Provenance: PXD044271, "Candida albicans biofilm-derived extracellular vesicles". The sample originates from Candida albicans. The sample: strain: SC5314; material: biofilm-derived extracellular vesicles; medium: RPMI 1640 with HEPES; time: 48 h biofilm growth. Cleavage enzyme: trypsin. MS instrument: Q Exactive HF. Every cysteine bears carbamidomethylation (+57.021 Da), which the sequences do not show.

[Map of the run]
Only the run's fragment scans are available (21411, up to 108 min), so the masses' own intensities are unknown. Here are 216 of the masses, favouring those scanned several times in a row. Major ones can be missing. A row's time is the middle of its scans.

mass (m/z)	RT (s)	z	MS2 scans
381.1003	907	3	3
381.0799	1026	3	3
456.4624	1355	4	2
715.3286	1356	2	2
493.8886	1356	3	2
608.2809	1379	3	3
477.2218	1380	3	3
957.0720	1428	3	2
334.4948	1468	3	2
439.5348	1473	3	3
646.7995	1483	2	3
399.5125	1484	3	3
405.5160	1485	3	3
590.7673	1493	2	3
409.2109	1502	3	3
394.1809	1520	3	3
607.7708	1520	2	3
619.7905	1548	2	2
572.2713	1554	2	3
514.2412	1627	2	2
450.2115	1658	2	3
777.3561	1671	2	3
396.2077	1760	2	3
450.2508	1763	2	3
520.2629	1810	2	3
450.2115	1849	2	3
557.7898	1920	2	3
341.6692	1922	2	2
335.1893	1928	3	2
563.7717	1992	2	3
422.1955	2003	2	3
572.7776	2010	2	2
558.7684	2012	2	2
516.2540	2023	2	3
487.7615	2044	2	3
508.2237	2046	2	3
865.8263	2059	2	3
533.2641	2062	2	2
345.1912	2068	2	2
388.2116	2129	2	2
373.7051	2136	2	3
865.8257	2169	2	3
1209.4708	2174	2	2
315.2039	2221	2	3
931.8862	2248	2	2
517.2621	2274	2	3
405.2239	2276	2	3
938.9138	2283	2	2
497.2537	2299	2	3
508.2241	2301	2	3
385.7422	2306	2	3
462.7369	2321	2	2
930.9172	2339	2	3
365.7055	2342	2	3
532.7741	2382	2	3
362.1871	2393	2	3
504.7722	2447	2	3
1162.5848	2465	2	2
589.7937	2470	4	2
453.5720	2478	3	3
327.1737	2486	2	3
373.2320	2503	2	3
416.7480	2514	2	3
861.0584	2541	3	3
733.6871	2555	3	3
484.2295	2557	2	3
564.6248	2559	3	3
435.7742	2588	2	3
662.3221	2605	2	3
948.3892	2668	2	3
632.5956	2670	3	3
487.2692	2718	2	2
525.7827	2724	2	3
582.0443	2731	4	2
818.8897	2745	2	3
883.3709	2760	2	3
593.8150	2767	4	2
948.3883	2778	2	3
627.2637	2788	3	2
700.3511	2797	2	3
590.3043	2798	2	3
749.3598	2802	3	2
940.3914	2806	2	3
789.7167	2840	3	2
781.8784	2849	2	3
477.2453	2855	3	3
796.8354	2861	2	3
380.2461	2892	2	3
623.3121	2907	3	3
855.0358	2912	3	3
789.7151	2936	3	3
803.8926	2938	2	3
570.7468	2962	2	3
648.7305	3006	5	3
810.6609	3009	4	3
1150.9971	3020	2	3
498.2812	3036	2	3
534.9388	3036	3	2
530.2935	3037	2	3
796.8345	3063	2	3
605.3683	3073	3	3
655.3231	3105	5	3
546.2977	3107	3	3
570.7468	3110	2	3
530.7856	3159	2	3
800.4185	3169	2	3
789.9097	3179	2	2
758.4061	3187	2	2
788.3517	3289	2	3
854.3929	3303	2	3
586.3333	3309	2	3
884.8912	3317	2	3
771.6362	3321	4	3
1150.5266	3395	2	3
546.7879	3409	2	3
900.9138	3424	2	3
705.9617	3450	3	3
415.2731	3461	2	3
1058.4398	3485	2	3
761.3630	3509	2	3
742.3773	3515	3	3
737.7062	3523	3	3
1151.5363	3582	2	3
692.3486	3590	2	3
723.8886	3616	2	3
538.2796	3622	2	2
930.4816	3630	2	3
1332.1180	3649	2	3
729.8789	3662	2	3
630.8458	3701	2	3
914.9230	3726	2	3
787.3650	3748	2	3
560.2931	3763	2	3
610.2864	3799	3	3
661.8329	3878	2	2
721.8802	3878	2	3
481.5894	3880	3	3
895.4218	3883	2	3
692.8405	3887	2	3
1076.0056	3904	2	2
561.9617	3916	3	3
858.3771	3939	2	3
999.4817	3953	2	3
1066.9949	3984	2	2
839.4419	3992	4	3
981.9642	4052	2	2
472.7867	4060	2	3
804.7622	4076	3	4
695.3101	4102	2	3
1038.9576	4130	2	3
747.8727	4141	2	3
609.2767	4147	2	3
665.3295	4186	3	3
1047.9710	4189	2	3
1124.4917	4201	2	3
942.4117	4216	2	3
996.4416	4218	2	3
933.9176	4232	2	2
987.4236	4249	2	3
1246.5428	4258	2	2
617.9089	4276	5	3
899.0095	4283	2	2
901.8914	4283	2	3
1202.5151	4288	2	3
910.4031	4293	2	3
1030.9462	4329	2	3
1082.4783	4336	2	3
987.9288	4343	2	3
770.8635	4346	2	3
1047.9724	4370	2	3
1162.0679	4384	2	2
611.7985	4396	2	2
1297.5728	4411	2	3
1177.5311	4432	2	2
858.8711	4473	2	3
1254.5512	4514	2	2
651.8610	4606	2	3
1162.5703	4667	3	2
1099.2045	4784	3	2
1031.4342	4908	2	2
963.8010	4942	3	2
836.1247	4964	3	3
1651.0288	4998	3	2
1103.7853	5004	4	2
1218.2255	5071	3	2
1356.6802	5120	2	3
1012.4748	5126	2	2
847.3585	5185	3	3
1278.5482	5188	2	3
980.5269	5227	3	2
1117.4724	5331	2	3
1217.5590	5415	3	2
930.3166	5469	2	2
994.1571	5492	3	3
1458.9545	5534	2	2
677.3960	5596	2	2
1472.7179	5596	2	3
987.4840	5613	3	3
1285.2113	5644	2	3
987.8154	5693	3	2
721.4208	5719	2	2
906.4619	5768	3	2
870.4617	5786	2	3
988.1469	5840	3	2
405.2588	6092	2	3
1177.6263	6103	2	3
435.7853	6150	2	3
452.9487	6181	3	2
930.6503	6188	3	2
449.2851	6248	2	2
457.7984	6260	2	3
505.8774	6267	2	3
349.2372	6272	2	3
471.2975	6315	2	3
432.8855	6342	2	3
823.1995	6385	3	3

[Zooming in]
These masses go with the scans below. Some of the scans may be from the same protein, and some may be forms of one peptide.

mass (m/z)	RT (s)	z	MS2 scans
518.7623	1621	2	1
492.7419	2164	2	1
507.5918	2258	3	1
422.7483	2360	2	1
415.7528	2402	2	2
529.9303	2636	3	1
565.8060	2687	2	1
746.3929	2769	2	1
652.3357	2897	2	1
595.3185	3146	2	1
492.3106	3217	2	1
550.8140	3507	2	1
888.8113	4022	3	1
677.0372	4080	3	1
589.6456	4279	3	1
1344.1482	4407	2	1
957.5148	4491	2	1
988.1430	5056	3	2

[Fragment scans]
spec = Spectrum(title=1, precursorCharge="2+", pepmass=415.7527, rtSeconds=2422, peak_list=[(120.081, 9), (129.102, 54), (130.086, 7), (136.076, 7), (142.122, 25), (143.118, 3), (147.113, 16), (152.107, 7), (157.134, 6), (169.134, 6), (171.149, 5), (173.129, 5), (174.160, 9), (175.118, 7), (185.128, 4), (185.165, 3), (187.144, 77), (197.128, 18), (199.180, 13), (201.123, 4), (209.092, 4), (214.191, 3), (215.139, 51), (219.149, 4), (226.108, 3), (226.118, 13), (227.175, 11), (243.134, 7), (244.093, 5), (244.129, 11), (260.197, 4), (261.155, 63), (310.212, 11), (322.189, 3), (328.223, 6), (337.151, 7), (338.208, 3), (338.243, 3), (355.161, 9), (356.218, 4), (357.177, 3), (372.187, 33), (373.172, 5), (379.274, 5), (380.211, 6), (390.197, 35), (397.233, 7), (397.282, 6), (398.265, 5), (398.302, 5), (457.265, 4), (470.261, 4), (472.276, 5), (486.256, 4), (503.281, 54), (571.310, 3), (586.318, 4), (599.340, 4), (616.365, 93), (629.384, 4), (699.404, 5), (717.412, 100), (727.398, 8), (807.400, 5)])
Call: ITLENLK
Match probability: 98%
Could also be: none close
Protein: Fgr38p (FGR38, A0A1D8PCK2)
Ion assignments: 129.102 [y1-H2O+]; 130.086 [y1-NH3+]; 147.113 [y1+]; 187.144 [a2+]; 197.128 [b2-H2O+]; 215.139 [b2+]; 243.134 [int. LE]; 244.093 [int. EN]; 260.197 [y2+]; 310.212 [b3-H2O+]; 328.223 [b3+]; 357.177 [int. LEN]; 457.265 [b4+]; 470.261 [int. LENL]; 486.256 [y4-NH3+]; 503.281 [y4+]; 571.310 [b5+]; 599.340 [y5-NH3+]; 616.365 [y5+]; 699.404 [y6-H2O+]; 717.412 [y6+]

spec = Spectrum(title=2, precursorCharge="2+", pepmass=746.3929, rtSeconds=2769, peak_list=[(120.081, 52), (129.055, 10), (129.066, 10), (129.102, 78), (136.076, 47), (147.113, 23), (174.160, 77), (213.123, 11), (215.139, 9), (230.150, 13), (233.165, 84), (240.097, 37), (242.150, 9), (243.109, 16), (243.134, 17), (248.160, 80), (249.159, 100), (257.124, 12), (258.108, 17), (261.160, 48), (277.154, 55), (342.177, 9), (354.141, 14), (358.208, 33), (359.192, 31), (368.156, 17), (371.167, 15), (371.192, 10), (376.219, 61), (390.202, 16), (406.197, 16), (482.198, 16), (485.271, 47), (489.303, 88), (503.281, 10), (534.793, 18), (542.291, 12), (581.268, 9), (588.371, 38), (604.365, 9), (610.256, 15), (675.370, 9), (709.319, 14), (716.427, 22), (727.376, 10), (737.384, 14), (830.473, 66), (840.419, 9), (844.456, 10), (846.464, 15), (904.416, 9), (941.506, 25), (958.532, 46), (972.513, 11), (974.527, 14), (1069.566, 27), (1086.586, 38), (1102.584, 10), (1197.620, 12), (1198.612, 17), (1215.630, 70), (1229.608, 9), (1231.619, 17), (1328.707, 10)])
Call: LYEQELGRLNEK
Match probability: 75%
Could also be: LYEQELGRLENK (10%)
The order of two neighbouring residues is in doubt.
Protein: Uncharacterized protein (CAALFM_C505270CA, Q5AK00), if the peptide is right
Ion assignments (first sequence): 129.102 [y1-H2O+]; 136.076 [immonium Y]; 147.113 [y1+]; 249.159 [a2+]; 277.154 [b2+]; 371.192 [int. QEL]; 390.202 [y3+]; 406.197 [b3+]; 485.271 [y4-H2O+]; 503.281 [y4+]; 534.793 [y9-H2O++]; 737.384 [precursor-H2O++]; 941.506 [y8-NH3+]; 958.532 [y8+]; 1069.566 [y9-NH3+]; 1086.586 [y9+]; 1102.584 [b9+]; 1197.620 [y10-H2O+]; 1198.612 [b10-H2O+]; 1215.630 [y10+]

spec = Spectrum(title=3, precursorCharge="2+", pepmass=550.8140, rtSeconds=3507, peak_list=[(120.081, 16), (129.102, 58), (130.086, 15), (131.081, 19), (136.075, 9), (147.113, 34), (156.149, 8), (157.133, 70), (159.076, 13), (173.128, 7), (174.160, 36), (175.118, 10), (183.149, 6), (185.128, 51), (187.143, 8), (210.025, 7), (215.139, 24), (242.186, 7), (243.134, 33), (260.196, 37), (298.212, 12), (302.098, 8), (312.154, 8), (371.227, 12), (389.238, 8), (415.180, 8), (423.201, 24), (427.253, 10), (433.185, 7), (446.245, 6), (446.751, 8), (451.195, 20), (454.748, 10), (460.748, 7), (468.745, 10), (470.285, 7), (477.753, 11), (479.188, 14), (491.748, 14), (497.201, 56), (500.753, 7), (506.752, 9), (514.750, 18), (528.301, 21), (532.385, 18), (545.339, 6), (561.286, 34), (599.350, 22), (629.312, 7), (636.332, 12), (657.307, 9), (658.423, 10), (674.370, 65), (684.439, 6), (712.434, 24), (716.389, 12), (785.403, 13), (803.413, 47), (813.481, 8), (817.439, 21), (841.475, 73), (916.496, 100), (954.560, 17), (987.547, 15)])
Call: AILELGDEIK
Match probability: 99%
Could also be: none close
Protein: Mitochondrial apoptosis inducing factor (AIF, A0A3G6VF54)
Ion assignments: 129.102 [y1-H2O+]; 130.086 [y1-NH3+]; 147.113 [y1+]; 157.133 [a2+]; 185.128 [b2+]; 242.186 [y2-H2O+]; 260.196 [y2+]; 298.212 [b3+]; 302.098 [int. GDE]; 371.227 [y3-H2O+]; 389.238 [y3+]; 415.180 [int. ELGD]; 427.253 [b4+]; 561.286 [y5+]; 674.370 [y6+]; 785.403 [y7-H2O+]; 803.413 [y7+]; 916.496 [y8+]

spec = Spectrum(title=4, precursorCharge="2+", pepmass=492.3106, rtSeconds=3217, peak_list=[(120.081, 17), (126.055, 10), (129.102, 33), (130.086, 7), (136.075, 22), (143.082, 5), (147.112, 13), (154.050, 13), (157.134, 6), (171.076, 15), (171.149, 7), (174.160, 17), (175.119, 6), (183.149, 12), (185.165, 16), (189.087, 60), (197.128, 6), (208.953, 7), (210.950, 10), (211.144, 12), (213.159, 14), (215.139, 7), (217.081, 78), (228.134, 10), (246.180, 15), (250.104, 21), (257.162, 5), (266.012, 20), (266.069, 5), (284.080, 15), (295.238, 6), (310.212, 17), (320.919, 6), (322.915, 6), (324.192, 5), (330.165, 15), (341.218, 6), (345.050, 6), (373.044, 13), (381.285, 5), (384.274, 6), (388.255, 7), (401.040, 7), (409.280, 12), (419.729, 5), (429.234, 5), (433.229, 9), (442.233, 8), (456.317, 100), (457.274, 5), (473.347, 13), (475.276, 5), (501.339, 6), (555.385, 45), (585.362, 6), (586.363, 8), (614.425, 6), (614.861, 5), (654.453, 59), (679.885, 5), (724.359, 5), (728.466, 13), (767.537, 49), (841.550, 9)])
Call: SEIVVPIVK
Match probability: 99%
Could also be: none close
Protein: L-methionine (R)-S-oxide reductase (CAALFM_C602800WA, A0A1D8PPZ9)
Ion assignments: 129.102 [y1-H2O+]; 130.086 [y1-NH3+]; 147.112 [y1+]; 183.149 [int. PI-CO]; 185.165 [int. IV-CO]; 189.087 [a2+]; 197.128 [int. VP]; 211.144 [int. PI]; 213.159 [int. IV]; 217.081 [b2+]; 246.180 [y2+]; 310.212 [int. VPI]; 330.165 [b3+]; 384.274 [y7++]; 409.280 [int. IVVP]; 429.234 [b4+]; 456.317 [y4+]; 555.385 [y5+]; 654.453 [y6+]; 767.537 [y7+]
Probably mixed in: AALNILIQK/2 at m/z 492.32, with 143.082 [b2+]; 388.255 [y3+]; 501.339 [y4+]; 614.425 [y5+]; 728.466 [y6+]; 841.550 [y7+]

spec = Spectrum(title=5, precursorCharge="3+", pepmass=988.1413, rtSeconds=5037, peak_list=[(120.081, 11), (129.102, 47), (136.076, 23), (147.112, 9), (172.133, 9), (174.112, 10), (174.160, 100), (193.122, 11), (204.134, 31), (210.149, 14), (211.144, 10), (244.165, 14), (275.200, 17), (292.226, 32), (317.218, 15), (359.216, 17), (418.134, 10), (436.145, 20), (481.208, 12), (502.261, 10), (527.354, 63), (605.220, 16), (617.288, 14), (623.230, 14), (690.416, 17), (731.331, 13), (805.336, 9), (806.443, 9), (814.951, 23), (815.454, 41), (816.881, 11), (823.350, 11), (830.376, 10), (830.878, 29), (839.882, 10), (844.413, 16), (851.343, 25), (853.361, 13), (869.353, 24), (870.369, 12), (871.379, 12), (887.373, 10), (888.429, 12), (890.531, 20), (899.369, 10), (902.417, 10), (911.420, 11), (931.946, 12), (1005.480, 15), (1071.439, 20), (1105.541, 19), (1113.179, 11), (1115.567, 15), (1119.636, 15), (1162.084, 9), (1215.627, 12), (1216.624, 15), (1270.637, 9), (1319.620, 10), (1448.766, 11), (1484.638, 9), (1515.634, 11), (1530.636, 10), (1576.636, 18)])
Call: EN(+0.98)GHTPSEAFNETVEEATQSLYPLIGK
Match probability: 60%
Could also be: ENGHTPSEAFNETVEEATQSLYPLIGK picked at isotope +1 (20%)
Either deamidation, or the instrument picked a heavier isotope.
Protein: Ketol-acid reductoisomerase, mitochondrial (ILV5, A0A1D8PPG7), if the peptide is right
Ion assignments (first sequence): 120.081 [immonium F]; 129.102 [y1-H2O+]; 136.076 [immonium Y]; 147.112 [y1+]; 204.134 [y2+]; 317.218 [y3+]; 527.354 [y5+]; 690.416 [y6+]; 890.531 [y8+]; 1071.439 [b10+]; 1119.636 [y10+]; 1448.766 [y13+]

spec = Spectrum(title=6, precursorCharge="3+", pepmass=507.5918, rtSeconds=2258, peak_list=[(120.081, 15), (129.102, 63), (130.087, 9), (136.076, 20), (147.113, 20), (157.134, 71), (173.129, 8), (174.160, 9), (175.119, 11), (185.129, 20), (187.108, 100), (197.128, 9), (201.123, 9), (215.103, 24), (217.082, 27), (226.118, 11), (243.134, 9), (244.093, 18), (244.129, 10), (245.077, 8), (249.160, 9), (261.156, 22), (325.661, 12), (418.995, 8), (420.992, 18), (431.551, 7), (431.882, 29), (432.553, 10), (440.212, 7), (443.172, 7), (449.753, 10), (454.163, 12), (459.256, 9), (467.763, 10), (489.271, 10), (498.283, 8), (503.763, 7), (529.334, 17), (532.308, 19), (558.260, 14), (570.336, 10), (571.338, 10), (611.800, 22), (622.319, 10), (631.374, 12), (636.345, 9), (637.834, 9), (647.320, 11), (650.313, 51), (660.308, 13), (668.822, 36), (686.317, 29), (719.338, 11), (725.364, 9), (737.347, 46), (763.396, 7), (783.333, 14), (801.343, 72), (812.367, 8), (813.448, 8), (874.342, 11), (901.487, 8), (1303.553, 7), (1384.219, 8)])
Call: ALNSEDKLPYENK
Match probability: 99%
Could also be: none close
Protein: Non-histone chromosomal protein 6 (NHP6, Q9UVL1)
Ion assignments: 129.102 [y1-H2O+]; 130.087 [y1-NH3+]; 136.076 [immonium Y]; 147.113 [y1+]; 157.134 [a2+]; 185.129 [b2+]; 244.129 [y2-NH3+]; 261.156 [y2+]; 325.661 [y5++]; 503.763 [y8++]; 611.800 [y10++]; 650.313 [y5+]; 660.308 [y11-NH3++]; 668.822 [y11++]; 725.364 [y12++]; 763.396 [y6+]

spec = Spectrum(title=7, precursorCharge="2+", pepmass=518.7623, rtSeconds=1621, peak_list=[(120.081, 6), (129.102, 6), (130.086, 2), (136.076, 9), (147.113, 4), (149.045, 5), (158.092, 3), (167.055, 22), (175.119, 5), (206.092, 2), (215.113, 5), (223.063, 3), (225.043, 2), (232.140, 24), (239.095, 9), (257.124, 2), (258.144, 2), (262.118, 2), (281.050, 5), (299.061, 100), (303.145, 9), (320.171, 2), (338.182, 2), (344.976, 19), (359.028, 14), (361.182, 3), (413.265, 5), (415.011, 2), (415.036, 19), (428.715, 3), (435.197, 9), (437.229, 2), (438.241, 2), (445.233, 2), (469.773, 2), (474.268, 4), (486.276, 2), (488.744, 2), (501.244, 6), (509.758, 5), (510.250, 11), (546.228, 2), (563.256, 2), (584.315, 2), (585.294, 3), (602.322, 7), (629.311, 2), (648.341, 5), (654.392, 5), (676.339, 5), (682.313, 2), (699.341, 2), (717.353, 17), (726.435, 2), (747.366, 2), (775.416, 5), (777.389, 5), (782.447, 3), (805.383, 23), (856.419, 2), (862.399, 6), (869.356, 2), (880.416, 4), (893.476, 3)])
Call: YRDQLEGR
Match probability: 99%
Could also be: none close
Protein: Phosphoribosylaminoimidazole-succinocarboxamide synthase (ADE1, P43060)
Ion assignments: 136.076 [immonium Y]; 158.092 [y1-NH3+]; 175.119 [y1+]; 215.113 [y2-NH3+]; 232.140 [y2+]; 303.145 [b2-NH3+]; 320.171 [b2+]; 361.182 [y3+]; 428.715 [y7-NH3++]; 435.197 [b3+]; 437.229 [y7++]; 474.268 [y4+]; 509.758 [precursor-H2O++]; 510.250 [precursor-NH3++]; 546.228 [b4-NH3+]; 563.256 [b4+]; 584.315 [y5-H2O+]; 585.294 [y5-NH3+]; 602.322 [y5+]; 648.341 [a5+]; 676.339 [b5+]; 699.341 [y6-H2O+]; 717.353 [y6+]; 777.389 [a6+]; 805.383 [b6+]; 856.419 [y7-NH3+]; 862.399 [b7+]

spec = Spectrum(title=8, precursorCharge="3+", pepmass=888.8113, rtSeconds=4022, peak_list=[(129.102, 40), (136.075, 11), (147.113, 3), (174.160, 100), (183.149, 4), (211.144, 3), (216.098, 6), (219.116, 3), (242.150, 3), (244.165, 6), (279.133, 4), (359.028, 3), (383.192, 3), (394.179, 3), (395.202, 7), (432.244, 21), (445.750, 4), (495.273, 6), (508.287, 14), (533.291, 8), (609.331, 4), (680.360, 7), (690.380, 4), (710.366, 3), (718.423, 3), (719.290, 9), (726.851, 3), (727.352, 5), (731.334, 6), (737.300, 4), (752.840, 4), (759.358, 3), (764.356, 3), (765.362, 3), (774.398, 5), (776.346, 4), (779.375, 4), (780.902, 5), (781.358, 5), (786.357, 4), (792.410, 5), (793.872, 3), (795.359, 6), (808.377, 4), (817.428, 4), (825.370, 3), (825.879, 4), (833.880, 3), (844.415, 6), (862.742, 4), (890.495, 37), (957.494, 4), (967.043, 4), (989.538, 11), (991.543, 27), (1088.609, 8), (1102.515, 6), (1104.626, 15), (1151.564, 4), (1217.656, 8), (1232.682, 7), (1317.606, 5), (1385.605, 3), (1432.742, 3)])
Call: TVHGIPIGDVVESQQITPIFTPSTK
Match probability: 99%
Could also be: none close
Protein: Phosphoribosylaminoimidazole-succinocarboxamide synthase (ADE1, P43060)
Ion assignments: 129.102 [y1-H2O+]; 147.113 [y1+]; 383.192 [int. PIGD]; 395.202 [b4+]; 432.244 [y4+]; 445.750 [y8++]; 495.273 [b10++]; 508.287 [b5+]; 533.291 [y5+]; 609.331 [b12++]; 680.360 [y6+]; 718.423 [b7+]; 780.902 [b15++]; 890.495 [y8+]; 989.538 [b10+]; 991.543 [y9+]; 1088.609 [b11+]; 1104.626 [y10+]; 1217.656 [b12+]; 1232.682 [y11+]; 1432.742 [b14+]

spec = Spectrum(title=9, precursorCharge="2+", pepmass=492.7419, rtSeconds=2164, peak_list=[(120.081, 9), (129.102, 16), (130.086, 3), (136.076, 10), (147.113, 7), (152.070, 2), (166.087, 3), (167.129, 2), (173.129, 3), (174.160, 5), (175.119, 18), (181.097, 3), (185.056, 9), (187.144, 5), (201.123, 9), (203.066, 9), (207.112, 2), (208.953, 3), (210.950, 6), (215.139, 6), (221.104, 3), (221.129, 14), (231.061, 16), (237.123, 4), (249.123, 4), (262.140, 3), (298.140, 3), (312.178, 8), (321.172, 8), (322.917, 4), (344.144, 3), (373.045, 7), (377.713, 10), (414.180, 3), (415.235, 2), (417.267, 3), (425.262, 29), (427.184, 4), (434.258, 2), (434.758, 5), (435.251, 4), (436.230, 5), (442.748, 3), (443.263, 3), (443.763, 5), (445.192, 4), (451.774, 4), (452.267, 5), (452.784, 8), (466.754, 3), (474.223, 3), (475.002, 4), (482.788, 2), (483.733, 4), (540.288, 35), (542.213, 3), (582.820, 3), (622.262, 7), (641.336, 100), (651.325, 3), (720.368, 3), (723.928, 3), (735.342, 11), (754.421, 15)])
Call: DDITDIHR
Match probability: 99%
Could also be: none close
Protein: Isoleucine--tRNA ligase, cytoplasmic (ILS1, Q59RI1)
Ion assignments: 175.119 [y1+]; 187.144 [int. IT-CO]; 203.066 [a2+]; 215.139 [int. IT]; 231.061 [b2+]; 312.178 [y2+]; 321.172 [y5++]; 344.144 [b3+]; 377.713 [y6++]; 425.262 [y3+]; 427.184 [b4-H2O+]; 445.192 [b4+]; 483.733 [precursor-H2O++]; 540.288 [y4+]; 542.213 [b5-H2O+]; 641.336 [y5+]; 754.421 [y6+]

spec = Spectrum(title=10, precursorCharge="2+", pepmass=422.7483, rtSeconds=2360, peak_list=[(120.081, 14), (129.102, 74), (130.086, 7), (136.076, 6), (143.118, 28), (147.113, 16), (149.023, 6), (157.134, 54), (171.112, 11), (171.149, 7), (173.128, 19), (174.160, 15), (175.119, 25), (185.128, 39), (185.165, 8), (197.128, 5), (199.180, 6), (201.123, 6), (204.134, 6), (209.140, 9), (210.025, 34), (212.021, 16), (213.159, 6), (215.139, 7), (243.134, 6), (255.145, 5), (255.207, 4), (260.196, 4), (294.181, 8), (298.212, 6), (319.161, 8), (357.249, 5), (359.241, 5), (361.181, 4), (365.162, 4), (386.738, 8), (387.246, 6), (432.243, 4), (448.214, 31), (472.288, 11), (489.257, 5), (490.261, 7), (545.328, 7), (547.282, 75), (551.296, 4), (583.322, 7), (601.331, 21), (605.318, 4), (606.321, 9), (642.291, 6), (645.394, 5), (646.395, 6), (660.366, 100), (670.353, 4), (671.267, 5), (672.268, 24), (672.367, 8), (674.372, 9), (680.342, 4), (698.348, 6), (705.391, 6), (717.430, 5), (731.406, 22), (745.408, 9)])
Call: IAIVSADR
Match probability: 98%
Could also be: none close
Protein: Translation initiation factor RLI1 (RLI1, Q5AI20)
Ion assignments: 157.134 [a2+]; 175.119 [y1+]; 185.128 [b2+]; 298.212 [b3+]; 361.181 [y3+]; 448.214 [y4+]; 547.282 [y5+]; 660.366 [y6+]; 731.406 [y7+]

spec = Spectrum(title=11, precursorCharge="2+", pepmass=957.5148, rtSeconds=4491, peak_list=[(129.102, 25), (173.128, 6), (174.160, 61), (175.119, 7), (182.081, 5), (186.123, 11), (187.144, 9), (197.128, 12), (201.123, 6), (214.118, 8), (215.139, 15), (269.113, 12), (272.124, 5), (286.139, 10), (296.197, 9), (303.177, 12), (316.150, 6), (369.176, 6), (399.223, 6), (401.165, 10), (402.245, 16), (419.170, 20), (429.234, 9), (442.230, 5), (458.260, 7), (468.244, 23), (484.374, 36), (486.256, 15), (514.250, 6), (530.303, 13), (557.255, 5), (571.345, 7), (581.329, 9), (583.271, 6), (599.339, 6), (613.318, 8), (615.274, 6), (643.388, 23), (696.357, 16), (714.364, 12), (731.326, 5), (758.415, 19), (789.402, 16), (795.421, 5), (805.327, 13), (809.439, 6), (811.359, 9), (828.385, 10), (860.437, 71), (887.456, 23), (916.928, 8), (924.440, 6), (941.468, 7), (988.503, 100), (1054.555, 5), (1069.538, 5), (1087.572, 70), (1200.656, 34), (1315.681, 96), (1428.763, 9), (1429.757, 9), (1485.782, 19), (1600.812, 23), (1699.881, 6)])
Call: ITVDGIDLVTEDLQVQR
Match probability: 99%
Could also be: none close
Protein: Isoleucine--tRNA ligase, cytoplasmic (ILS1, Q59RI1)
Ion assignments: 173.128 [int. TV-CO]; 175.119 [y1+]; 187.144 [a2+]; 197.128 [b2-H2O+]; 201.123 [int. TV]; 215.139 [b2+]; 272.124 [int. VDG]; 286.139 [int. DGI]; 296.197 [b3-H2O+]; 303.177 [y2+]; 316.150 [int. TVD]; 399.223 [int. GIDL]; 401.165 [int. DGID]; 402.245 [y3+]; 429.234 [b4+]; 458.260 [a5+]; 468.244 [b5-H2O+]; 486.256 [b5+]; 530.303 [y4+]; 571.345 [a6+]; 581.329 [b6-H2O+]; 599.339 [b6+]; 643.388 [y5+]; 696.357 [b7-H2O+]; 714.364 [b7+]; 758.415 [y6+]; 809.439 [b8-H2O+]; 887.456 [y7+]; 988.503 [y8+]; 1087.572 [y9+]; 1200.656 [y10+]; 1315.681 [y11+]; 1428.763 [y12+]; 1429.757 [y12+ iso1]; 1485.782 [y13+]; 1600.812 [y14+]; 1699.881 [y15+]

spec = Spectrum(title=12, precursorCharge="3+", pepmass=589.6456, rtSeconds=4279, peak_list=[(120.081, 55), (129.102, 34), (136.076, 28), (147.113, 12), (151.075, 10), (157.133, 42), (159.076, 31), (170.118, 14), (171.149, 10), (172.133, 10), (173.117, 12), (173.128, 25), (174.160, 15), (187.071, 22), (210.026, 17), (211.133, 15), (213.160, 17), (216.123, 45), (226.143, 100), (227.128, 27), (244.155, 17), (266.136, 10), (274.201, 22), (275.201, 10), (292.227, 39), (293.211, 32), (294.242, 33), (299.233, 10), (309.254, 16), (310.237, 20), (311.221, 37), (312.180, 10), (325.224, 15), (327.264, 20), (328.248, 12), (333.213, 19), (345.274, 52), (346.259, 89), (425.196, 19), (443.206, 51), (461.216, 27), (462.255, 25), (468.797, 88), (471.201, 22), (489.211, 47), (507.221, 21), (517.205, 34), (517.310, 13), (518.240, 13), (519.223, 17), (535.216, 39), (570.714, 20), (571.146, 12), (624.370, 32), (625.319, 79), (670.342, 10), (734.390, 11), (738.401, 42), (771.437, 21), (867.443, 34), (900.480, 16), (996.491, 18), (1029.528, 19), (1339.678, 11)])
Call: DALKPVFEELYESVK
Match probability: 99%
Could also be: none close
Protein: Ketol-acid reductoisomerase, mitochondrial (ILV5, A0A1D8PPG7)
Ion assignments: 120.081 [immonium F]; 129.102 [y1-H2O+]; 136.076 [immonium Y]; 147.113 [y1+]; 159.076 [a2+]; 187.071 [b2+]; 325.224 [int. KPV]; 333.213 [y3+]; 462.255 [y4+]; 624.370 [b6+]; 625.319 [y5+]; 670.342 [y11++]; 734.390 [y12++]; 738.401 [y6+]; 771.437 [b7+]; 867.443 [y7+]; 900.480 [b8+]; 996.491 [y8+]; 1029.528 [b9+]; 1339.678 [y11+]

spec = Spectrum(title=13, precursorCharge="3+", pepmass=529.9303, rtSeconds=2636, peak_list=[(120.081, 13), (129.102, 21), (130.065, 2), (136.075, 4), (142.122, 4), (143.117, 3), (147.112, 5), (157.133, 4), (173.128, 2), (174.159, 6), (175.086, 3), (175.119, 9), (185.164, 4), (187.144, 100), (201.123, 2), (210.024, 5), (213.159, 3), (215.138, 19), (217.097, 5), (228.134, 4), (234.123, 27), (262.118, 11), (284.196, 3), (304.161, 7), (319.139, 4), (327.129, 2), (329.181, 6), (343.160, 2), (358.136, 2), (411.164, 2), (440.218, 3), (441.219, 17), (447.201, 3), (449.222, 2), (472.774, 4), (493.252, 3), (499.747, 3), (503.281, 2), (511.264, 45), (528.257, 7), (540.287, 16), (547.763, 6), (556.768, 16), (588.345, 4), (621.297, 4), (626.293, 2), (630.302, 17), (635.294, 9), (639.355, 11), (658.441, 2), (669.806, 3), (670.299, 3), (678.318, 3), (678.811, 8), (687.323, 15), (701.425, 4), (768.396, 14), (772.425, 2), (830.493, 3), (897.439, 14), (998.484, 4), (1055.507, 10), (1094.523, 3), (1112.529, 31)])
Call: TINFGGTEEVVHER
Match probability: 99%
Could also be: none close
Protein: Ketol-acid reductoisomerase, mitochondrial (ILV5, A0A1D8PPG7)
Ion assignments: 120.081 [immonium F]; 175.119 [y1+]; 187.144 [a2+]; 215.138 [b2+]; 228.134 [int. IN]; 234.123 [int. NF-CO]; 262.118 [int. NF]; 304.161 [y2+]; 319.139 [int. NFG]; 329.181 [b3+]; 440.218 [y7-H2O++]; 441.219 [y3+]; 449.222 [y7++]; 499.747 [y8++]; 528.257 [y9++]; 540.287 [y4+]; 547.763 [y10-H2O++]; 556.768 [y10++]; 621.297 [y11-H2O++]; 630.302 [y11++]; 639.355 [y5+]; 678.318 [y12-H2O++]; 678.811 [y12-NH3++]; 687.323 [y12++]; 768.396 [y6+]; 897.439 [y7+]; 998.484 [y8+]; 1055.507 [y9+]; 1094.523 [y10-H2O+]; 1112.529 [y10+]

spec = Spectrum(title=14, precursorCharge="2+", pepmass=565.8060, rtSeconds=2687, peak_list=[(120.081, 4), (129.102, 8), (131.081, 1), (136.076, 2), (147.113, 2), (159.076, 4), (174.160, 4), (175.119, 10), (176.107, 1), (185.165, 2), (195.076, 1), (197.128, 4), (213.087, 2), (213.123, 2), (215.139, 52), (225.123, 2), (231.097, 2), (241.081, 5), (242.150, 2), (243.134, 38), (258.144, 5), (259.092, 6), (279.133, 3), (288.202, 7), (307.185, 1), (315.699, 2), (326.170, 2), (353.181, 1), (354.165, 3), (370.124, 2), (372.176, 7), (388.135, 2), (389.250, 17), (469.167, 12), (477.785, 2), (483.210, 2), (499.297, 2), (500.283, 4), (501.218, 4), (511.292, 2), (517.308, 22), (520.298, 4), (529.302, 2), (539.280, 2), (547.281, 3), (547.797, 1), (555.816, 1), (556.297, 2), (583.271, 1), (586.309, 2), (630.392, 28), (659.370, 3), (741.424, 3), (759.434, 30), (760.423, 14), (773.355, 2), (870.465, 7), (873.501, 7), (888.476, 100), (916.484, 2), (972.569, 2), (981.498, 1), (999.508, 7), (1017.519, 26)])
Call: LEEELQTIR
Match probability: 99%
Could also be: none close
Protein: Ketol-acid reductoisomerase, mitochondrial (ILV5, A0A1D8PPG7)
Ion assignments: 175.119 [y1+]; 215.139 [a2+]; 225.123 [b2-H2O+]; 231.097 [int. EE-CO]; 241.081 [int. EE-H2O]; 242.150 [int. LQ]; 243.134 [b2+]; 259.092 [int. EE]; 288.202 [y2+]; 307.185 [y5-NH3++]; 315.699 [y5++]; 354.165 [b3-H2O+]; 370.124 [int. EEE-H2O]; 372.176 [b3+]; 388.135 [int. EEE]; 389.250 [y3+]; 483.210 [b4-H2O+]; 499.297 [y4-H2O+]; 500.283 [y4-NH3+]; 501.218 [b4+]; 517.308 [y4+]; 630.392 [y5+]; 741.424 [y6-H2O+]; 759.434 [y6+]; 870.465 [y7-H2O+]; 888.476 [y7+]; 999.508 [y8-H2O+]; 1017.519 [y8+]

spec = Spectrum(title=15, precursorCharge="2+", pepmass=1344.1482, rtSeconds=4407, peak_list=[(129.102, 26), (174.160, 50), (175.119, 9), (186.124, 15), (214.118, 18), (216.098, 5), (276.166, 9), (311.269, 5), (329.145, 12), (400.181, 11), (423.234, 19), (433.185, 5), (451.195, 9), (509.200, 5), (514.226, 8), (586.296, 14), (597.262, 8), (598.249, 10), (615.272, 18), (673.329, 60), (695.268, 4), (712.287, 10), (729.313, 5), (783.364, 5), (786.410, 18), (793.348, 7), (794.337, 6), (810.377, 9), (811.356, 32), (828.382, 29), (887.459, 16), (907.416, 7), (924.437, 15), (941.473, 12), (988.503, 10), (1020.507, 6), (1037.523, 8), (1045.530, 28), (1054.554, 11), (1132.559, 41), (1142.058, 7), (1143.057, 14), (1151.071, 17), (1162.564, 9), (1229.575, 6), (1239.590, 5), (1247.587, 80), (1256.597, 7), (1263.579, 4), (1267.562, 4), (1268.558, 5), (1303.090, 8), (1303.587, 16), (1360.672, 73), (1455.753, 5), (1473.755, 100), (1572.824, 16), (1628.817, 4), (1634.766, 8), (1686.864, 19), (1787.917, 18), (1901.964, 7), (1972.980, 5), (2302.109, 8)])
Call: unassigned

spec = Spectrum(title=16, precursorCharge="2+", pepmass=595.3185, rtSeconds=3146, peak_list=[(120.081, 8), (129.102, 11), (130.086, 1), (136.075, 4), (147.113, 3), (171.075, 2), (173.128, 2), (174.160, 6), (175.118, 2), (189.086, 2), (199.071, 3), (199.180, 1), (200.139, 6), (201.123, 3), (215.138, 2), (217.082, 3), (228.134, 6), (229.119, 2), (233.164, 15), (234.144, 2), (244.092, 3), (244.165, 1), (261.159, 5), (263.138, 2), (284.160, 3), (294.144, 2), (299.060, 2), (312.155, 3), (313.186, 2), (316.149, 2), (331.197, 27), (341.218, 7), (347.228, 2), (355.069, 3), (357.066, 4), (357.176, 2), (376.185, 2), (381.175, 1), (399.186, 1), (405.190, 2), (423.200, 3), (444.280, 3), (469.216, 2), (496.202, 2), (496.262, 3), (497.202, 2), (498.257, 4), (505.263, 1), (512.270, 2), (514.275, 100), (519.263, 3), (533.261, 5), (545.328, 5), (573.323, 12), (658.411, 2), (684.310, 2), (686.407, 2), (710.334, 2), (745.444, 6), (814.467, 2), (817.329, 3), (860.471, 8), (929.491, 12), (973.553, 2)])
Call: ESIDSITIPSK
Match probability: 99%
Could also be: none close
Protein: Isoleucine--tRNA ligase, cytoplasmic (ILS1, Q59RI1)
Ion assignments: 129.102 [y1-H2O+]; 130.086 [y1-NH3+]; 147.113 [y1+]; 189.086 [a2+]; 199.071 [b2-H2O+]; 217.082 [b2+]; 234.144 [y2+]; 312.155 [b3-H2O+]; 313.186 [y3-H2O+]; 316.149 [int. SID]; 331.197 [y3+]; 444.280 [y4+]; 545.328 [y5+]; 658.411 [y6+]; 745.444 [y7+]; 860.471 [y8+]; 973.553 [y9+]

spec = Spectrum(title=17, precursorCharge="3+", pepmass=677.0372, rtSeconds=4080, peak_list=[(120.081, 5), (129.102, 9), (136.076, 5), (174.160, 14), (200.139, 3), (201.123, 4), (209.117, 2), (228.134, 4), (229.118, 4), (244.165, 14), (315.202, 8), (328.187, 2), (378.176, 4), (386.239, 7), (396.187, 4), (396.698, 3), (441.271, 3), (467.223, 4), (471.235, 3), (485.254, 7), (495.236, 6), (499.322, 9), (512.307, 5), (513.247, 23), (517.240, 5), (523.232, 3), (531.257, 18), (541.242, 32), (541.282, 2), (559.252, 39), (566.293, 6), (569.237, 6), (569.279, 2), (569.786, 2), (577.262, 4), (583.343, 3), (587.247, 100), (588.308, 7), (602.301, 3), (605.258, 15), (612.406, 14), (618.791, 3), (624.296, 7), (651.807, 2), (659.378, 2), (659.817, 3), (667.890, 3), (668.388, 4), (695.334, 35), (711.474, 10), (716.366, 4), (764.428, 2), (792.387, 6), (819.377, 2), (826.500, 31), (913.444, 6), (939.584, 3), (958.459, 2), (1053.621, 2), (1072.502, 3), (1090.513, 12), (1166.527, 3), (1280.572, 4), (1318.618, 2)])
Call: DLTHVEPPSNIDVILAAPK
Match probability: 99%
Could also be: none close
Protein: Ketol-acid reductoisomerase, mitochondrial (ILV5, A0A1D8PPG7)
Ion assignments: 129.102 [y1-H2O+]; 201.123 [a2+]; 229.118 [b2+]; 244.165 [y2+]; 315.202 [y3+]; 328.187 [int. IDV]; 386.239 [y4+]; 396.187 [int. PPSN]; 396.698 [b7++]; 441.271 [int. IDVI]; 467.223 [b4+]; 499.322 [y5+]; 566.293 [b5+]; 602.301 [b11++]; 612.406 [y6+]; 624.296 [int. PPSNID]; 659.378 [y13-NH3++]; 659.817 [b12++]; 667.890 [y13++]; 668.388 [y13++ iso1]; 695.334 [b6+]; 711.474 [y7+]; 792.387 [b7+]; 826.500 [y8+]; 939.584 [y9+]; 958.459 [b9-H2O+]; 1053.621 [y10+]; 1072.502 [b10-H2O+]; 1090.513 [b10+]; 1318.618 [b12+]

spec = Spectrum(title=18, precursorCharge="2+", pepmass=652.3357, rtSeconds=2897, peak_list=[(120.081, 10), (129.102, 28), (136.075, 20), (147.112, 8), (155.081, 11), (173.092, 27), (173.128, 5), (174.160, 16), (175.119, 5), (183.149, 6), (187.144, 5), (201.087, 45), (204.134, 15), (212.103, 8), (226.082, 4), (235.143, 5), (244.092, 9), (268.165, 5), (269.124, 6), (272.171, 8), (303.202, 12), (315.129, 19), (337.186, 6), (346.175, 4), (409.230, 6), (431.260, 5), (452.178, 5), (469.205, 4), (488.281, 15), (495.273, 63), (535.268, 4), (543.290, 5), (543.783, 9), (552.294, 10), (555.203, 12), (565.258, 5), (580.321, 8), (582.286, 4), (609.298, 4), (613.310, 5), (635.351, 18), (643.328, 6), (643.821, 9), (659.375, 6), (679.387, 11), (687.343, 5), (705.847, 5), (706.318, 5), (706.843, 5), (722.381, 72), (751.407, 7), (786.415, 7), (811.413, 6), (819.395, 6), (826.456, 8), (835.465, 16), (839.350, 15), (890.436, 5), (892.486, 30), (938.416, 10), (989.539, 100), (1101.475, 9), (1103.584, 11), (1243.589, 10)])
Call: AENPGISFGQVGK
Match probability: 99%
Could also be: none close
Protein: Non-histone chromosomal protein 6 (NHP6, Q9UVL1)
Ion assignments: 120.081 [immonium F]; 129.102 [y1-H2O+]; 147.112 [y1+]; 155.081 [int. PG]; 173.092 [a2+]; 201.087 [b2+]; 204.134 [y2+]; 212.103 [int. NP]; 226.082 [int. EN-H2O]; 244.092 [int. EN]; 268.165 [int. PGI]; 269.124 [int. NPG]; 303.202 [y3+]; 315.129 [b3+]; 409.230 [y8-H2O++]; 431.260 [y4+]; 452.178 [b5-NH3+]; 469.205 [b5+]; 488.281 [y5+]; 495.273 [y10++]; 543.290 [y11-H2O++]; 543.783 [y11-NH3++]; 552.294 [y11++]; 565.258 [b6-NH3+]; 582.286 [b6+]; 635.351 [y6+]; 643.328 [precursor-H2O++]; 643.821 [precursor-NH3++]; 722.381 [y7+]; 835.465 [y8+]; 892.486 [y9+]; 989.539 [y10+]; 1103.584 [y11+]
Probably mixed in: VTYVDDESAFR/2 at m/z 651.30, with 175.119 [y1+]; 609.298 [y5+]; 839.350 [y7+]; 938.416 [y8+]; 1101.475 [y9+]

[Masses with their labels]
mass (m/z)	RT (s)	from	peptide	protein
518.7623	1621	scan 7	YRDQLEGR	ADE1
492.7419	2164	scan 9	DDITDIHR	ILS1
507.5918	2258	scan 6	ALNSEDKLPYENK	NHP6
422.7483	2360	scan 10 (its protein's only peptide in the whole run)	IAIVSADR	RLI1 (rests on one peptide)
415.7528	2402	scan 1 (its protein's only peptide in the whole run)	ITLENLK	FGR38 (rests on one peptide)
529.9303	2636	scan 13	TINFGGTEEVVHER	ILV5
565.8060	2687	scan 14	LEEELQTIR	ILV5
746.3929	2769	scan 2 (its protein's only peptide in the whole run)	LYEQELGRLNEK (uncertain)	Uncharacterized protein (Q5AK00), if the peptide is right (rests on one peptide)
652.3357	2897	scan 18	AENPGISFGQVGK	NHP6
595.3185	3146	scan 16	ESIDSITIPSK	ILS1
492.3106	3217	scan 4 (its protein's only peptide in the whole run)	SEIVVPIVK	L-methionine (R)-S-oxide reductase (A0A1D8PPZ9) (rests on one peptide)
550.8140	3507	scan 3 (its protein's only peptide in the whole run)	AILELGDEIK	AIF (rests on one peptide)
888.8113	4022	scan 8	TVHGIPIGDVVESQQITPIFTPSTK	ADE1
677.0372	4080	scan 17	DLTHVEPPSNIDVILAAPK	ILV5
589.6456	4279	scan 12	DALKPVFEELYESVK	ILV5
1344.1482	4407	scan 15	unlabelled	-
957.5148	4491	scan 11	ITVDGIDLVTEDLQVQR	ILS1
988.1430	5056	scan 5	EN(+0.98)GHTPSEAFNETVEEATQSLYPLIGK (uncertain)	ILV5, if the peptide is right

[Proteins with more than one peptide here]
- Scans 6 and 18: 2 peptides of Non-histone chromosomal protein 6 (NHP6, Q9UVL1). These scans cover residues 39-51 and 59-71 of its 92 residues.
- Scans 7 and 8: 2 peptides of Phosphoribosylaminoimidazole-succinocarboxamide synthase (ADE1, P43060). These scans cover residues 87-94 and 127-151 of its 291 residues.
- Scans 9, 11 and 16: 3 peptides of Isoleucine--tRNA ligase, cytoplasmic (ILS1, Q59RI1). These scans cover residues 502-520 and 949-965 of its 1088 residues.
- Scans 12, 13, 14 and 17: 4 peptides of Ketol-acid reductoisomerase, mitochondrial (ILV5, A0A1D8PPG7). These scans cover residues 56-69, 184-202, 338-352 and 373-381 of its 400 residues. Scan 5 may belong here too.